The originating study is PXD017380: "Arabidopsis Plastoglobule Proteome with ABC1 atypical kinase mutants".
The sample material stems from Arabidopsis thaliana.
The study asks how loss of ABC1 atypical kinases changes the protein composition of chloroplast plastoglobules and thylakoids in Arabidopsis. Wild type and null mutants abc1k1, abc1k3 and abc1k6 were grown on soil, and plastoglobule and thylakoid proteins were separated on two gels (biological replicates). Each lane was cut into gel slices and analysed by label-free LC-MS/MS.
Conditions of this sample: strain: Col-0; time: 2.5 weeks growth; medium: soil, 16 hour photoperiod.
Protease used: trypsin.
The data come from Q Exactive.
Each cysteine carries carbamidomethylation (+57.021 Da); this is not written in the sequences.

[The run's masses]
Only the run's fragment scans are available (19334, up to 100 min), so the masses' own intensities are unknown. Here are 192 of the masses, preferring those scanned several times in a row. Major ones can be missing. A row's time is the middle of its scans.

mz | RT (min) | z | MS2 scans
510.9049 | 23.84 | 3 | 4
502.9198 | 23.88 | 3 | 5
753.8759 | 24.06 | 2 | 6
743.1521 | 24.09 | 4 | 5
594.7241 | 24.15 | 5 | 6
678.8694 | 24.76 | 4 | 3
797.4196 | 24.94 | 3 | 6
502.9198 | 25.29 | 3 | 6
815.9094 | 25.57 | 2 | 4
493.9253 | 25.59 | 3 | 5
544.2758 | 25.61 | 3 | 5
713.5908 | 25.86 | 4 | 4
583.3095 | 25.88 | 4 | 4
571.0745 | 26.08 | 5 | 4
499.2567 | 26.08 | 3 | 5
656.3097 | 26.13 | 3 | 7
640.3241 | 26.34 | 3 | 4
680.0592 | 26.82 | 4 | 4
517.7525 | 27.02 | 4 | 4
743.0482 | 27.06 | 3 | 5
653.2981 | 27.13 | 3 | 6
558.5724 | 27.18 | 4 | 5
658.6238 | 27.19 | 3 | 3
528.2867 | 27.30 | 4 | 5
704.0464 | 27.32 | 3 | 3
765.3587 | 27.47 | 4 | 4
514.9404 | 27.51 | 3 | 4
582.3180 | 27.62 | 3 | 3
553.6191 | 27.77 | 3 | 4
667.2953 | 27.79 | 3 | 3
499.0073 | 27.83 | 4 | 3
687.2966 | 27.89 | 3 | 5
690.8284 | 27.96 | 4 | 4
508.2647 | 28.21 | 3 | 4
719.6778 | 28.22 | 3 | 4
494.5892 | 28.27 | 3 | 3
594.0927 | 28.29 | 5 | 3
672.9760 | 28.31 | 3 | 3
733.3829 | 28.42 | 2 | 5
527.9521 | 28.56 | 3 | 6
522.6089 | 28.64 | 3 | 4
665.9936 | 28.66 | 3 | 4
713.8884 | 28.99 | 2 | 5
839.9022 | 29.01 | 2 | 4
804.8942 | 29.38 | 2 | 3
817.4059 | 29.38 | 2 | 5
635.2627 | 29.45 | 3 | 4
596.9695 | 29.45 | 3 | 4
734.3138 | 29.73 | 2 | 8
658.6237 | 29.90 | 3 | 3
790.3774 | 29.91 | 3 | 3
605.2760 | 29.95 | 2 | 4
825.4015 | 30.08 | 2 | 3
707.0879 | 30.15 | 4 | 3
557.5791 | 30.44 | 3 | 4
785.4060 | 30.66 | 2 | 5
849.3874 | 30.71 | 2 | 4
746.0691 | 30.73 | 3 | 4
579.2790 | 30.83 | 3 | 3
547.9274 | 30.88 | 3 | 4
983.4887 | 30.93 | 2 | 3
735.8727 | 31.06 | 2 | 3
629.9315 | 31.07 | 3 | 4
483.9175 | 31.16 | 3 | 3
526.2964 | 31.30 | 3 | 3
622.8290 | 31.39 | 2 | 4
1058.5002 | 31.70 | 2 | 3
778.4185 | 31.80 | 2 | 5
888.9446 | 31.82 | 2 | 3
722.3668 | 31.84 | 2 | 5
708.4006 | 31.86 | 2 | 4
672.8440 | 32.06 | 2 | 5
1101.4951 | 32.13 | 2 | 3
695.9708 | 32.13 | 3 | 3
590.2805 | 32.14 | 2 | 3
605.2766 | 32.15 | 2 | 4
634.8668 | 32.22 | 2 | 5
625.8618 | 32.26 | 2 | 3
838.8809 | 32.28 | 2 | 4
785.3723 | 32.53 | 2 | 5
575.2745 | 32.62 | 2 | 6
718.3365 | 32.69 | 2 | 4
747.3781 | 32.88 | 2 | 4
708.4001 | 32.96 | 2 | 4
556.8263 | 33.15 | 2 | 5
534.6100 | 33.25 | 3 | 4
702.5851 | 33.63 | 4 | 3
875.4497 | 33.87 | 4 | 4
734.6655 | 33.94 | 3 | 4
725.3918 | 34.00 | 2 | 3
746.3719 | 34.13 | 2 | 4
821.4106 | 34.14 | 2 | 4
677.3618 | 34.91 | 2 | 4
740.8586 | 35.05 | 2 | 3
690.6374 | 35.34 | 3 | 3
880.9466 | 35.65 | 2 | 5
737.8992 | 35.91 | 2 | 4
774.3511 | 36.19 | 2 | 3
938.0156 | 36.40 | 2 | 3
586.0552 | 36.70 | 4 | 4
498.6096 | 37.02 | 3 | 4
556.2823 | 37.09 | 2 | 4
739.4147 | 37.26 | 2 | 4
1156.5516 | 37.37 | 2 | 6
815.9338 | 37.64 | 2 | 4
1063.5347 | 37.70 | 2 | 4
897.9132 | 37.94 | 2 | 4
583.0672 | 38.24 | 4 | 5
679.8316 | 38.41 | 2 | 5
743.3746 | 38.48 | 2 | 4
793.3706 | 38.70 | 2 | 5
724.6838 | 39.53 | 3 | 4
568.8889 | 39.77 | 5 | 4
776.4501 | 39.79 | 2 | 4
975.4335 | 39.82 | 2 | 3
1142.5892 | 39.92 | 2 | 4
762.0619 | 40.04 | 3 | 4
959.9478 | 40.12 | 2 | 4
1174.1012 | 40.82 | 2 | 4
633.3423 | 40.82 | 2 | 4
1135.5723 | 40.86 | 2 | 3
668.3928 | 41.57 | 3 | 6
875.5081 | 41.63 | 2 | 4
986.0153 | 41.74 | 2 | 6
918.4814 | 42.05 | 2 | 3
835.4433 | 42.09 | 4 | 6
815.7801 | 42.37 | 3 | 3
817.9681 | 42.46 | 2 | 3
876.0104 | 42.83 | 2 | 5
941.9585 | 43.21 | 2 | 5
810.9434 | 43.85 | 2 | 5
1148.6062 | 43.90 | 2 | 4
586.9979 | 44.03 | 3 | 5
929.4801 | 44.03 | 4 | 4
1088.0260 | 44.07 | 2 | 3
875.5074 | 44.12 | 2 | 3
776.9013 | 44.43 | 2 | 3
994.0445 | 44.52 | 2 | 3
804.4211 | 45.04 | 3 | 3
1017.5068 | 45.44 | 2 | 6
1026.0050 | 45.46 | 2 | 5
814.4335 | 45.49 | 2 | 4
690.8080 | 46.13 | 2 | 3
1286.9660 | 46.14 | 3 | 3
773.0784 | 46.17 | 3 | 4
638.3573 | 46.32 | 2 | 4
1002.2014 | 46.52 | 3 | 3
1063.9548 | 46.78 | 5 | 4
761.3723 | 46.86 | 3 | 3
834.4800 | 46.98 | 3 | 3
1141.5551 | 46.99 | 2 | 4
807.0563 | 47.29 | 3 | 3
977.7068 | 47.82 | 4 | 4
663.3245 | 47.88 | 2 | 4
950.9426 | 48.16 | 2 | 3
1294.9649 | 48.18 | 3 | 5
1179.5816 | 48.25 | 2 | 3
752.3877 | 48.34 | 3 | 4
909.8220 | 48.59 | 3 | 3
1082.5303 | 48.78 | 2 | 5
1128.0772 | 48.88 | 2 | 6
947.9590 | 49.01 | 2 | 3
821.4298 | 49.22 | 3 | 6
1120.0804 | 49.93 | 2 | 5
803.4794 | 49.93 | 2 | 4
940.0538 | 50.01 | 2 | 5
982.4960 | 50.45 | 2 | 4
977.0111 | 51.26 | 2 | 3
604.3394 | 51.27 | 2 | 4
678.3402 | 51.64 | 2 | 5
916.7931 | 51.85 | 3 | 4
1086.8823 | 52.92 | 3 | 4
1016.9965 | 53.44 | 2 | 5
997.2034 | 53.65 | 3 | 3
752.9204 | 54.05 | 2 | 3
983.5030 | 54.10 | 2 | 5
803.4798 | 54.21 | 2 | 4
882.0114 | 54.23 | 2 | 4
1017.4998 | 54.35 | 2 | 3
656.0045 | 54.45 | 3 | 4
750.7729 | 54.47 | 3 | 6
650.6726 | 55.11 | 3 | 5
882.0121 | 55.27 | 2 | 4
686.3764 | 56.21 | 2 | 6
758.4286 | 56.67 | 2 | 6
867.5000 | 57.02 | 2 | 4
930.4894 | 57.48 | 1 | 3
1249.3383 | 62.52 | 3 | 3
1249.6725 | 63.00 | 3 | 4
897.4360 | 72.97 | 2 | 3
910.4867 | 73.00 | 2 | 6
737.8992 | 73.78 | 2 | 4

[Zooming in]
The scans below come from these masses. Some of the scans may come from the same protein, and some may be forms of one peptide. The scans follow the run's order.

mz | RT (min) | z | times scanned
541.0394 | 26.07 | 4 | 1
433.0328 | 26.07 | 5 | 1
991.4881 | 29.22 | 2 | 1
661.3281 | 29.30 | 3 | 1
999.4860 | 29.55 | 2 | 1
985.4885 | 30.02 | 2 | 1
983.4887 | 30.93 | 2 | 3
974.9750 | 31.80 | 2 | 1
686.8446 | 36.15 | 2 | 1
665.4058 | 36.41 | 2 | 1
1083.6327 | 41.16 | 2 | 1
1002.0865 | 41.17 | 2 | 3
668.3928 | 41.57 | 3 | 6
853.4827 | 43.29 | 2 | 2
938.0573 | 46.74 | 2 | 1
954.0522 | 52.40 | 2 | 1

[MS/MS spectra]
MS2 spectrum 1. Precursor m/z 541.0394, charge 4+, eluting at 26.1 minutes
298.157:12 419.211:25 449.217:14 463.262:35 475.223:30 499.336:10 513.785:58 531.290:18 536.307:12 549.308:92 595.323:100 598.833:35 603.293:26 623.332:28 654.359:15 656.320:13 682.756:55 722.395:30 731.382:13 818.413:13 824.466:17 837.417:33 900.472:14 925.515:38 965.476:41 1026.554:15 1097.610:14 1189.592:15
Annotated peaks:
y_5+: 595.32
y_10++: 549.31
y_9++: 513.79
b_8+: 965.48
y_8+: 925.52
y_11++: 598.83
y_8++: 463.26
b_7+: 837.42
int(PYVD): 475.22
b_6+: 722.40
b_7++: 419.21
y_7+: 824.47
y_12-NH3++: 654.36
y_9+: 1026.55
int(PHVD): 449.22
y_10+: 1097.61
Best candidate: FSKPYVDQVATTTKPHVDK, probability 90%
Protein: hypothetical protein (AT9943_LOCUS17204, A0A7G2F590)

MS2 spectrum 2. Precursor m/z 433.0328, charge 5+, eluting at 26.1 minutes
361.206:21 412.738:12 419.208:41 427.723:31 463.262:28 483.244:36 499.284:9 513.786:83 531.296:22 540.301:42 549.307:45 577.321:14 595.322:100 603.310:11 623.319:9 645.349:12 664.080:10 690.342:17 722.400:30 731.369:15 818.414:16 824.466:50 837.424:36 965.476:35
Same neutral mass as scan 1, in a different charge state and at about the same time. Shared peaks include that scan's b_7+, b_7++, b_8+, y_5+, y_7+, y_8++, y_9++ and y_10++.
Annotated peaks:
y_5+: 595.32
y_9++: 513.79
y_7+: 824.47
y_10++: 549.31
y_10-H2O++: 540.30
b_7++: 419.21
b_7+: 837.42
b_8++: 483.24
b_8+: 965.48
b_6+: 722.40
y_8++: 463.26
y_3+: 361.21
y_5-H2O+: 577.32
y_7++: 412.74
b_5+: 623.32
Best candidate: FSKPYVDQVATTTKPHVDK, probability 99%
Protein: hypothetical protein (AT9943_LOCUS17204, A0A7G2F590)

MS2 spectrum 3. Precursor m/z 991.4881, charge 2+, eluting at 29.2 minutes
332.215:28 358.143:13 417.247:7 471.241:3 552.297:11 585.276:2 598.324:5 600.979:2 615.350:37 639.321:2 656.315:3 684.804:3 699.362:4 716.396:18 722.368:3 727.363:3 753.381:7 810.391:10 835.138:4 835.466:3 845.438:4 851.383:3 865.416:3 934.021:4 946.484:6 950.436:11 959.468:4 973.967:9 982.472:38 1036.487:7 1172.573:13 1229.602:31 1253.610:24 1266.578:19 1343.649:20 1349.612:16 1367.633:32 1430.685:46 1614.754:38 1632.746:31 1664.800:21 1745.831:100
Annotated peaks:
y_16+: 1745.83
y_14+: 1430.69
y_15-H2O+: 1614.75
precursor-H2O++: 982.47
y_6+: 615.35
b_12+: 1367.63
y_15+: 1632.75
y_12+: 1229.60
b_15+: 1664.80
y_13+: 1343.65
b_11+: 1266.58
y_7+: 716.40
b_12-H2O+: 1349.61
y_11+: 1172.57
b_4+: 552.30
b_7+: 810.39
b_6+: 753.38
y_4+: 417.25
b_9+: 1036.49
y_9+: 946.48
y_6-NH3+: 598.32
y_7-NH3+: 699.36
y_8+: 845.44
b_5+: 639.32
Best candidate: HVLW[Oxidation]SNGPETETPTVGNK, probability 90%
Protein: Allene oxide synthase, chloroplastic (CYP74A, Q96242)

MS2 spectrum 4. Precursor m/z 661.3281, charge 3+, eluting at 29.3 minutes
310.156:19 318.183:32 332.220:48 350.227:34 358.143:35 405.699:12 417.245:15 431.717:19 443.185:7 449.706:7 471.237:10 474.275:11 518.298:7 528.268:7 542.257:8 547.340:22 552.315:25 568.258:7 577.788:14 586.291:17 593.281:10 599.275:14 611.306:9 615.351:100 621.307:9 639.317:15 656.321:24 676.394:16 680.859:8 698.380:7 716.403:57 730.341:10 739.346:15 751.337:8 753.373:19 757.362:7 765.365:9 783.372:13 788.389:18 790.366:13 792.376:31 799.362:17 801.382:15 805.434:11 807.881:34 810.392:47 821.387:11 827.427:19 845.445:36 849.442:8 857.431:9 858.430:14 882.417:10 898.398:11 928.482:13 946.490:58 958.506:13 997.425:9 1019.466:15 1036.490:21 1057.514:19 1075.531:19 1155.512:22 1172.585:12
Same neutral mass as scan 3, in a different charge state and at about the same time. Shared peaks include that scan's b_7+, b_9+, y_4+, y_6+, y_7+, y_8+, y_9+ and y_11+.
Annotated peaks:
y_6+: 615.35
y_9+: 946.49
y_7+: 716.40
b_7+: 810.39
y_8+: 845.45
b_3+: 350.23
y_15-H2O++: 807.88
y_3+: 318.18
b_7-H2O+: 792.38
b_9+: 1036.49
y_10-H2O+: 1057.51
y_8-H2O+: 827.43
y_10+: 1075.53
b_6+: 753.37
y_4+: 417.25
b_5+: 639.32
b_9-NH3+: 1019.47
y_11-H2O++: 577.79
b_14++: 783.37
y_9-H2O+: 928.48
y_11+: 1172.59
b_7++: 405.70
b_5-H2O+: 621.31
y_5+: 518.30
y_7-H2O+: 698.38
Best candidate: HVLW[Oxidation]SNGPETETPTVGNK, probability 65% / H[Oxidation]VLWSNGPETETPTVGNK, probability 5%
The site of the modification is ambiguous.
Protein: Allene oxide synthase, chloroplastic (CYP74A, Q96242), if the peptide is right

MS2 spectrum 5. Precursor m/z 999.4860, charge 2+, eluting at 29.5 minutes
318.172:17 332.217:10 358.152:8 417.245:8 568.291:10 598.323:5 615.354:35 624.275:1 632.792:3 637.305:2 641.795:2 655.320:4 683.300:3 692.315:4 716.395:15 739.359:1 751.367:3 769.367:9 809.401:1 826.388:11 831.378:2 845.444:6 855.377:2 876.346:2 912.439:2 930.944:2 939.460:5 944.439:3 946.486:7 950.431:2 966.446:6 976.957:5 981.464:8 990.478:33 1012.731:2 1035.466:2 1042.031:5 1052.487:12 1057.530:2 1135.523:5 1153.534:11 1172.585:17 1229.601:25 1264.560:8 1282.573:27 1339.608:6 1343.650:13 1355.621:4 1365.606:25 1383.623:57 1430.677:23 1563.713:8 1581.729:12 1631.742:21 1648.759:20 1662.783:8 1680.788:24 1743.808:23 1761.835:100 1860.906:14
Relative to scan 3, this peptide measures about 16.00 Da heavier. Recurring here: scan 3's y_6+, y_7+, y_8+, y_9+, y_11+, y_12+, y_13+ and y_14+. Shifted by that mass: scan 3's b_4+ to 568.29, b_5+ to 655.32, b_6+ to 769.37, b_7+ to 826.39, b_9+ to 1052.49.
Annotated peaks:
y_16+: 1761.84
b_12+: 1383.62
y_6+: 615.35
precursor-H2O++: 990.48
b_11+: 1282.57
b_12-H2O+: 1365.61
y_12+: 1229.60
b_15+: 1680.79
y_14+: 1430.68
y_16-H2O+: 1743.81
y_15-NH3+: 1631.74
y_15+: 1648.76
y_11+: 1172.59
y_7+: 716.40
y_17+: 1860.91
y_13+: 1343.65
b_14+: 1581.73
b_9+: 1052.49
b_7+: 826.39
b_10+: 1153.53
b_4+: 568.29
b_6+: 769.37
b_11-H2O+: 1264.56
y_4+: 417.25
b_14-H2O+: 1563.71
b_15-H2O+: 1662.78
y_9+: 946.49
y_8+: 845.44
b_10-H2O+: 1135.52
y_6-NH3+: 598.32
b_5+: 655.32
a_12+: 1355.62
b_12++: 692.32
b_11-H2O++: 632.79
b_12-H2O++: 683.30
b_6-H2O+: 751.37
y_10-H2O+: 1057.53
b_9-NH3+: 1035.47
y_17++: 930.94
b_5-H2O+: 637.31
b_11++: 641.80
Best candidate: HVLW[Dioxidation]SNGPETETPTVGNK, probability 90%
Protein: Allene oxide synthase, chloroplastic (CYP74A, Q96242)

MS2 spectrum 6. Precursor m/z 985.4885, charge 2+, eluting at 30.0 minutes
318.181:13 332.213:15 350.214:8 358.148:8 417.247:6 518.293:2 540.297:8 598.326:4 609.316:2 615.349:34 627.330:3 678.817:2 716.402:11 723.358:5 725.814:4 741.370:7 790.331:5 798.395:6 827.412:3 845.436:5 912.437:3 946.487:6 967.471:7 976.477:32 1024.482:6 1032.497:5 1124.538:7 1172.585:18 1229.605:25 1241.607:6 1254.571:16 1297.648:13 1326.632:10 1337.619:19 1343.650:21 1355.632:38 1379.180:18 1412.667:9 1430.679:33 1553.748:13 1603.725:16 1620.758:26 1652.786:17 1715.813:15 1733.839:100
Compared with scan 3, this peptide measures about 12.00 Da lighter. Recurring here: scan 3's y_6+, y_7+, y_8+, y_9+, y_11+, y_12+, y_13+ and y_14+. Shifted by that mass: scan 3's b_4+ to 540.30, b_5+ to 627.33, b_6+ to 741.37, b_7+ to 798.40, b_9+ to 1024.48.
Annotated peaks:
y_16+: 1733.84
b_12+: 1355.63
y_6+: 615.35
y_14+: 1430.68
precursor-H2O++: 976.48
y_15+: 1620.76
y_12+: 1229.61
y_13+: 1343.65
b_12-H2O+: 1337.62
y_11+: 1172.59
b_15+: 1652.79
b_11+: 1254.57
y_15-NH3+: 1603.73
y_16-H2O+: 1715.81
b_3-H2O+: 332.21
y_3+: 318.18
b_14+: 1553.75
y_7+: 716.40
y_13-NH3+: 1326.63
y_14-H2O+: 1412.67
b_3+: 350.21
b_4+: 540.30
b_6+: 741.37
y_9+: 946.49
b_9+: 1024.48
y_4+: 417.25
b_7+: 798.40
y_8+: 845.44
b_6-H2O+: 723.36
y_6-NH3+: 598.33
b_17++: 912.44
b_5+: 627.33
y_5+: 518.29
b_5-H2O+: 609.32
Best candidate: HVLW[Trp->Kynurenin]SNGPETETPTVGNK, probability 90%
Protein: Allene oxide synthase, chloroplastic (CYP74A, Q96242)

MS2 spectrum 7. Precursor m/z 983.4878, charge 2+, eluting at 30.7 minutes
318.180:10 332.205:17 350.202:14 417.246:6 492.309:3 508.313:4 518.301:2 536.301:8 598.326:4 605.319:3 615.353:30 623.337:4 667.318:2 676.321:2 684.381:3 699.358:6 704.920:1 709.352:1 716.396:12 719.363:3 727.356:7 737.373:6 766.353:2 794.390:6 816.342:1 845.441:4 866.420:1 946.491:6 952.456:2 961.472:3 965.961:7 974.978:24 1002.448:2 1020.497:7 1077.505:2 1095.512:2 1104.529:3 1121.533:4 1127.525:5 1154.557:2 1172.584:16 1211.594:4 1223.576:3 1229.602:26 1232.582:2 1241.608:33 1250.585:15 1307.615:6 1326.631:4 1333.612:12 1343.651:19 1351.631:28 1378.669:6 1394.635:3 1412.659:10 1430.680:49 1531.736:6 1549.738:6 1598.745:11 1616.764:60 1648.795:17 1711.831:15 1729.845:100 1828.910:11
Against scan 6, the neutral mass is about 4.00 Da lighter. Shared peaks include scan 6's y_6+, y_7+, y_8+, y_9+, y_11+, y_12+, y_13+ and y_14+. Moved by the same mass: that scan's b_4+ to 536.30, b_5+ to 623.34, b_6+ to 737.37, b_7+ to 794.39, b_9+ to 1020.50.
Annotated peaks:
y_16+: 1729.85
y_15+: 1616.76
y_14+: 1430.68
y_6+: 615.35
b_12+: 1351.63
y_12+: 1229.60
precursor-NH3++: 974.98
y_13+: 1343.65
b_3-H2O+: 332.21
b_15+: 1648.80
y_11+: 1172.58
y_16-H2O+: 1711.83
b_11+: 1250.59
y_7+: 716.40
b_12-H2O+: 1333.61
y_17+: 1828.91
y_15-H2O+: 1598.75
y_14-H2O+: 1412.66
y_3+: 318.18
b_4+: 536.30
b_9+: 1020.50
b_7+: 794.39
b_14+: 1549.74
y_9+: 946.49
b_6+: 737.37
b_14-H2O+: 1531.74
y_4+: 417.25
y_7-NH3+: 699.36
y_8+: 845.44
b_10+: 1121.53
y_13-NH3+: 1326.63
b_5+: 623.34
y_12-H2O+: 1211.59
y_6-NH3+: 598.33
b_10-NH3+: 1104.53
b_6-H2O+: 719.36
b_5-H2O+: 605.32
b_11-H2O+: 1232.58
b_12++: 676.32
y_11-H2O+: 1154.56
b_12-H2O++: 667.32
b_14-H2O++: 766.35
y_5+: 518.30
Best candidate: HVLWSNGPETETPTVGNK, probability 99%
Protein: Allene oxide synthase, chloroplastic (CYP74A, Q96242)

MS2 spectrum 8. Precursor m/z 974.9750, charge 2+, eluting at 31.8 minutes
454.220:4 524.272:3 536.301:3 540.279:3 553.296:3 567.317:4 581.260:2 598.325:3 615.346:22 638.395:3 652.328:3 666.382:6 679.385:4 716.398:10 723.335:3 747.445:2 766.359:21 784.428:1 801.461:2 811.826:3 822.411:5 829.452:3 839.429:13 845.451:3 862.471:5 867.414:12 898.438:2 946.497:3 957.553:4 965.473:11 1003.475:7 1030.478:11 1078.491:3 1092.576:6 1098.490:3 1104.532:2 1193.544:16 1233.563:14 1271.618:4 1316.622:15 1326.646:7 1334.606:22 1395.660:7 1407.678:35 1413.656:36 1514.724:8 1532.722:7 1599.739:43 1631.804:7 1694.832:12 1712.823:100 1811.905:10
Compared with scan 7, the neutral mass is about 17.03 Da lighter. Recurring here: scan 7's b_4+, y_6+, y_7+, y_8+ and y_9+. Shifted by that mass: that scan's b_9+ to 1003.48, b_10+ to 1104.53, b_11+ to 1233.56, b_12+ to 1334.61, b_14+ to 1532.72.
Annotated peaks:
y_16+: 1712.82
y_15+: 1599.74
y_14+: 1413.66
y_6+: 615.35
b_12+: 1334.61
b_12-H2O+: 1316.62
b_11+: 1233.56
y_16-H2O+: 1694.83
y_7+: 716.40
y_17+: 1811.91
b_14-H2O+: 1514.72
y_13+: 1326.65
b_15+: 1631.80
b_9+: 1003.48
b_14+: 1532.72
y_14-H2O+: 1395.66
y_8+: 845.45
b_4+: 536.30
y_6-NH3+: 598.33
y_9+: 946.50
b_10+: 1104.53
Best candidate: HVLWSN[Ammonia-loss]GPETETPTVGNK, probability 70%
Protein: Allene oxide synthase, chloroplastic (CYP74A, Q96242), if the peptide is right

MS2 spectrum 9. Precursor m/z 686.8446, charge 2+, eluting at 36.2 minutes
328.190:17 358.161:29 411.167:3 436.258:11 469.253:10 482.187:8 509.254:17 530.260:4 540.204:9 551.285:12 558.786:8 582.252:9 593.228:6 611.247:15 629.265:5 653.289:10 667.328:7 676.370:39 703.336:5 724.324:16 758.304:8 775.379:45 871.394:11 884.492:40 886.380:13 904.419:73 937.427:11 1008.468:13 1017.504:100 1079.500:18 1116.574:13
Annotated peaks:
y_9+: 1017.50
y_8+: 904.42
y_7+: 775.38
b_10+: 1079.50
a_3+: 328.19
y_9++: 509.25
y_10+: 1116.57
b_9+: 1008.47
y_5+: 551.29
b_8+: 937.43
y_4+: 436.26
y_10++: 558.79
b_6-H2O+: 667.33
int(SHDA): 411.17
Best candidate: [Formyl]-DLVIESHDAAFK, probability 80%
Protein: Allene oxide synthase, chloroplastic (CYP74A, Q96242), if the peptide is right

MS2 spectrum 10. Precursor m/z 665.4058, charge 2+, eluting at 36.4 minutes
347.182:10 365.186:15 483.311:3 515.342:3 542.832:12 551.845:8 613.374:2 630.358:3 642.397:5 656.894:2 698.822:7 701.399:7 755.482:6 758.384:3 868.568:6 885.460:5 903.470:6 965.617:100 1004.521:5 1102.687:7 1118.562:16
Annotated peaks:
y_9+: 965.62
y_10-H2O++: 542.83
b_3-H2O+: 347.18
y_10++: 551.85
y_10+: 1102.69
y_8+: 868.57
y_7+: 755.48
y_6+: 642.40
y_9++: 483.31
precursor-NH3++: 656.89
Best candidate: NLHPLLSIGLPR, probability 90%
Protein: Allene oxide synthase, chloroplastic (CYP74A, Q96242)

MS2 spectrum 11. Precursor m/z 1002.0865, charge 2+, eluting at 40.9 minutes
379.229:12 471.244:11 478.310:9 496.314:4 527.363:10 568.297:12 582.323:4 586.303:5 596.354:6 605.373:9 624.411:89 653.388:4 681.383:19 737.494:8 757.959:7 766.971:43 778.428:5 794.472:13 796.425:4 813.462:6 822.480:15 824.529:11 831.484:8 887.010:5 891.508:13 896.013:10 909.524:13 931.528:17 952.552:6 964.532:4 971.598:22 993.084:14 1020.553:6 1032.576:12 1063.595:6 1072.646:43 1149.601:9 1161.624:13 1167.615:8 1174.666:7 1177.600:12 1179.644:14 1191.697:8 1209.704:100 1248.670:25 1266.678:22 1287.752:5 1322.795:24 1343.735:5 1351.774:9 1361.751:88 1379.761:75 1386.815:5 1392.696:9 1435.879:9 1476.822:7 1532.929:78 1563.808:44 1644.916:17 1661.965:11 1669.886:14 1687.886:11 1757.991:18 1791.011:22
Annotated peaks:
y_11+: 1209.70
y_6+: 624.41
b_12-H2O+: 1361.75
y_14+: 1532.93
b_12+: 1379.76
y_14++: 766.97
y_10+: 1072.65
b_11-H2O+: 1248.67
y_12+: 1322.80
y_16+: 1791.01
b_11+: 1266.68
y_9+: 971.60
b_6+: 681.38
b_16+: 1757.99
b_8+: 931.53
b_15+: 1644.92
y_15-H2O++: 822.48
precursor-H2O++: 993.08
b_10+: 1179.64
b_10-H2O+: 1161.62
b_7+: 794.47
b_5+: 568.30
b_9+: 1032.58
y_15+: 1661.97
b_4+: 471.24
y_8+: 824.53
y_16++: 896.01
y_5+: 527.36
y_13+: 1435.88
a_12+: 1351.77
y_11-H2O+: 1191.70
y_7+: 737.49
y_15++: 831.48
y_14-H2O++: 757.96
b_13+: 1476.82
y_11-H2O++: 596.35
y_17++: 952.55
y_16-H2O++: 887.01
b_14-H2O++: 778.43
y_12-NH3++: 653.39
Best candidate: VIEEPLIHTFSLPPALVK, probability 99%
Protein: Allene oxide synthase, chloroplastic (CYP74A, Q96242)

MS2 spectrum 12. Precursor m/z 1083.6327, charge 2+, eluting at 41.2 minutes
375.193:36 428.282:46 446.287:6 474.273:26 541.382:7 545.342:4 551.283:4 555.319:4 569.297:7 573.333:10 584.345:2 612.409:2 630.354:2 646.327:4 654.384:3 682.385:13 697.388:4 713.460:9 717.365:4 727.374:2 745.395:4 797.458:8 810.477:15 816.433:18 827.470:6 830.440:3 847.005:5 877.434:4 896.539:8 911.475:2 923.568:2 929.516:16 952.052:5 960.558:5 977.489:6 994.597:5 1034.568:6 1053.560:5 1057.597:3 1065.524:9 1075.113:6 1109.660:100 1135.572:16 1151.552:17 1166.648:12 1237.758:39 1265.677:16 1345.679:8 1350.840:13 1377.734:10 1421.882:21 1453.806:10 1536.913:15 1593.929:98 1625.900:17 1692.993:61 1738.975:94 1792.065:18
Annotated peaks:
y_11+: 1109.66
y_16+: 1593.93
b_17+: 1738.98
y_17+: 1692.99
y_4+: 428.28
y_12+: 1237.76
b_4+: 474.27
y_14+: 1421.88
b_8+: 816.43
y_18+: 1792.07
b_16+: 1625.90
b_9+: 929.52
y_15+: 1536.91
y_8-H2O+: 810.48
y_13+: 1350.84
b_14+: 1453.81
b_5+: 573.33
y_7+: 713.46
y_16++: 797.46
y_18++: 896.54
int(PALDTA): 569.30
precursor-NH3++: 1075.11
y_19++: 960.56
y_19-NH3++: 952.05
y_10-H2O+: 994.60
y_17++: 847.01
b_7+: 745.40
a_5+: 545.34
b_5-H2O+: 555.32
b_10+: 1057.60
y_9-H2O+: 923.57
b_7-H2O+: 727.37
y_6+: 612.41
b_6+: 630.35
Best candidate: VFQVVGDALKPALDTALPIAK, probability 99%
Protein: Calcium sensing receptor, chloroplastic (CAS, Q9FN48)

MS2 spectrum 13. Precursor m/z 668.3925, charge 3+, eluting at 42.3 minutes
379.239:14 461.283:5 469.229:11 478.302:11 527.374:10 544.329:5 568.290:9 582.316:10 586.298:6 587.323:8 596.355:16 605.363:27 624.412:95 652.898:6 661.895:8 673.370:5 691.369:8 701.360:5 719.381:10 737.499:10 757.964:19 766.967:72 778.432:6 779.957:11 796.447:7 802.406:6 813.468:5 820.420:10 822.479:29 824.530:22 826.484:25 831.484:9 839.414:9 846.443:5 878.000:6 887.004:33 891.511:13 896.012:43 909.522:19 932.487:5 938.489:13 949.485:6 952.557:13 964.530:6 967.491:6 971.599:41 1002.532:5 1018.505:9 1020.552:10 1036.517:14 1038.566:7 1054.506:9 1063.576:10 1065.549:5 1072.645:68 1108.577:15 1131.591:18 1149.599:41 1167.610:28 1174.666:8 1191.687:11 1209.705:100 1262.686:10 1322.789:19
Same neutral mass as scan 11, in a different charge state. Recurring here: that scan's y_9+, y_10+, y_11+, y_12+, y_14++, y_15++, y_16++ and y_17++.
Annotated peaks:
y_11+: 1209.71
y_6+: 624.41
y_14++: 766.97
y_10+: 1072.65
y_16++: 896.01
y_9+: 971.60
y_16-H2O++: 887.00
y_15-H2O++: 822.48
y_8+: 824.53
y_12+: 1322.79
y_14-H2O++: 757.96
y_11-H2O++: 596.36
y_17++: 952.56
int(IEEP): 469.23
int(PPALV): 478.30
y_11-H2O+: 1191.69
y_7+: 737.50
y_15++: 831.48
y_12++: 661.90
y_12-H2O++: 652.90
b_14-H2O++: 778.43
Best candidate: VIEEPLIHTFSLPPALVK, probability 99%
Protein: Allene oxide synthase, chloroplastic (CYP74A, Q96242)

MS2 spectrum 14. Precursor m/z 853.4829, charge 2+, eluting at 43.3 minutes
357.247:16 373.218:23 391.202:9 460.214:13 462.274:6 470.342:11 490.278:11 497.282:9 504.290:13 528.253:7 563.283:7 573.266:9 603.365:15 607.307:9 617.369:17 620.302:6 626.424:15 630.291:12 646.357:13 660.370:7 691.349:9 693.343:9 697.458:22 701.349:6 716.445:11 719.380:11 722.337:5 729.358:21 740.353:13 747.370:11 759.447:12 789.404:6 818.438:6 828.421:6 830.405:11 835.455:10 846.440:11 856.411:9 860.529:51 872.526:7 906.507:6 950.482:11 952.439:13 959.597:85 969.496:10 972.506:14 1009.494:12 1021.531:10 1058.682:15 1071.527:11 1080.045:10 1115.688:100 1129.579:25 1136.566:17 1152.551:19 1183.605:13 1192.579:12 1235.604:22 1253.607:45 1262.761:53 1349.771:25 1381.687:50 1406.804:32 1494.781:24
Annotated peaks:
y_11+: 1115.69
y_9+: 959.60
y_12+: 1262.76
y_8+: 860.53
y_14+: 1406.80
y_13+: 1349.77
y_7+: 697.46
b_8-H2O+: 729.36
y_3+: 357.25
y_6+: 626.42
b_7-H2O+: 630.29
b_10+: 1009.49
b_8+: 747.37
y_4+: 470.34
b_9+: 846.44
b_6-H2O+: 573.27
int(SFGV): 391.20
a_9+: 818.44
b_9-H2O+: 828.42
Best candidate: LGEGSFGVVYAGVLLPK, probability 99%
Protein: Serine/threonine-protein kinase STN8, chloroplastic (STN8, Q9LZV4)

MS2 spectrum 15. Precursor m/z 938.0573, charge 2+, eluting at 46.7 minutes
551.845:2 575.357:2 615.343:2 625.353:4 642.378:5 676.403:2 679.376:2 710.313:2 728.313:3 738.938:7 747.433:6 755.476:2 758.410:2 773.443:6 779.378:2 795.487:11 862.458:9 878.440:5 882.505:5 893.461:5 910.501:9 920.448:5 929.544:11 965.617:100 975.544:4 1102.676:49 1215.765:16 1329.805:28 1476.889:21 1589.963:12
Relative to scan 10, the neutral mass is about 545.30 Da heavier. The peaks in common include that scan's y_7+, y_9+, y_10+ and y_10++.
Annotated peaks:
y_9+: 965.62
y_10+: 1102.68
y_12+: 1329.81
y_13+: 1476.89
y_11+: 1215.77
y_14+: 1589.96
y_14++: 795.49
precursor-NH3++: 929.54
b_7+: 910.50
y_13++: 738.94
b_6+: 773.44
b_7-NH3+: 893.46
a_7+: 882.51
y_10++: 551.85
y_7+: 755.48
Best candidate: WVLFNLHPLLSIGLPR, probability 90%
Protein: Allene oxide synthase, chloroplastic (CYP74A, Q96242)

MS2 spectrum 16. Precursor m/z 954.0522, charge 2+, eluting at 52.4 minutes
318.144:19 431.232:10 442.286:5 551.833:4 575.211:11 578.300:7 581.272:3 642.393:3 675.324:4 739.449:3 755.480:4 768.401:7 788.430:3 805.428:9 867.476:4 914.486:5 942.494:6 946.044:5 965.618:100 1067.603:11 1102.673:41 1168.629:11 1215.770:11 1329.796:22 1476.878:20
Relative to scan 15, this peptide measures about 31.99 Da heavier. The peaks in common include that scan's y_7+, y_9+, y_10+, y_10++, y_11+, y_12+ and y_13+. Shifted by that mass: scan 15's b_6+ to 805.43, b_7+ to 942.49.
Annotated peaks:
y_9+: 965.62
y_10+: 1102.67
y_12+: 1329.80
y_13+: 1476.88
b_2+: 318.14
y_11+: 1215.77
b_3+: 431.23
b_6+: 805.43
b_4+: 578.30
b_7+: 942.49
a_7+: 914.49
y_4+: 442.29
y_10++: 551.83
y_7+: 755.48
b_5-NH3+: 675.32
y_6+: 642.39
Best candidate: W[Dioxidation]VLFNLHPLLSIGLPR, probability 90%
Protein: Allene oxide synthase, chloroplastic (CYP74A, Q96242)

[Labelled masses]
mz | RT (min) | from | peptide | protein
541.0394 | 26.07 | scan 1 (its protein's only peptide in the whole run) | FSKPYVDQVATTTKPHVDK | hypothetical protein (A0A7G2F590) (rests on one peptide)
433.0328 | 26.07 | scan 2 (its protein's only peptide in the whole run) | FSKPYVDQVATTTKPHVDK | hypothetical protein (A0A7G2F590) (rests on one peptide)
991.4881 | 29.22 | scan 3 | HVLW[Oxidation]SNGPETETPTVGNK | CYP74A
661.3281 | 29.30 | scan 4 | HVLW[Oxidation]SNGPETETPTVGNK (uncertain) | CYP74A, if the peptide is right
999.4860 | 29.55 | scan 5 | HVLW[Dioxidation]SNGPETETPTVGNK | CYP74A
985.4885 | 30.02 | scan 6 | HVLW[Trp->Kynurenin]SNGPETETPTVGNK | CYP74A
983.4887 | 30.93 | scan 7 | HVLWSNGPETETPTVGNK | CYP74A
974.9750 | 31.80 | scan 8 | HVLWSN[Ammonia-loss]GPETETPTVGNK (uncertain) | CYP74A, if the peptide is right
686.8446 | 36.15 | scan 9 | [Formyl]-DLVIESHDAAFK (uncertain) | CYP74A, if the peptide is right
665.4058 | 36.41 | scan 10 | NLHPLLSIGLPR | CYP74A
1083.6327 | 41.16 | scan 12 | VFQVVGDALKPALDTALPIAK | CAS
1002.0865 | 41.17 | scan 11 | VIEEPLIHTFSLPPALVK | CYP74A
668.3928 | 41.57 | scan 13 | VIEEPLIHTFSLPPALVK | CYP74A
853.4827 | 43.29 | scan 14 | LGEGSFGVVYAGVLLPK | STN8
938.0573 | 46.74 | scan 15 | WVLFNLHPLLSIGLPR | CYP74A
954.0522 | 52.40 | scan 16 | W[Dioxidation]VLFNLHPLLSIGLPR | CYP74A

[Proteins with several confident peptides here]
- Scans 3, 5, 6, 7, 10, 11, 13, 15 and 16: 4 peptides of Allene oxide synthase, chloroplastic (CYP74A, Q96242). These scans cover residues 246-279 and 452-469 of its 518 residues. Scans 4, 8 and 9 may belong here too.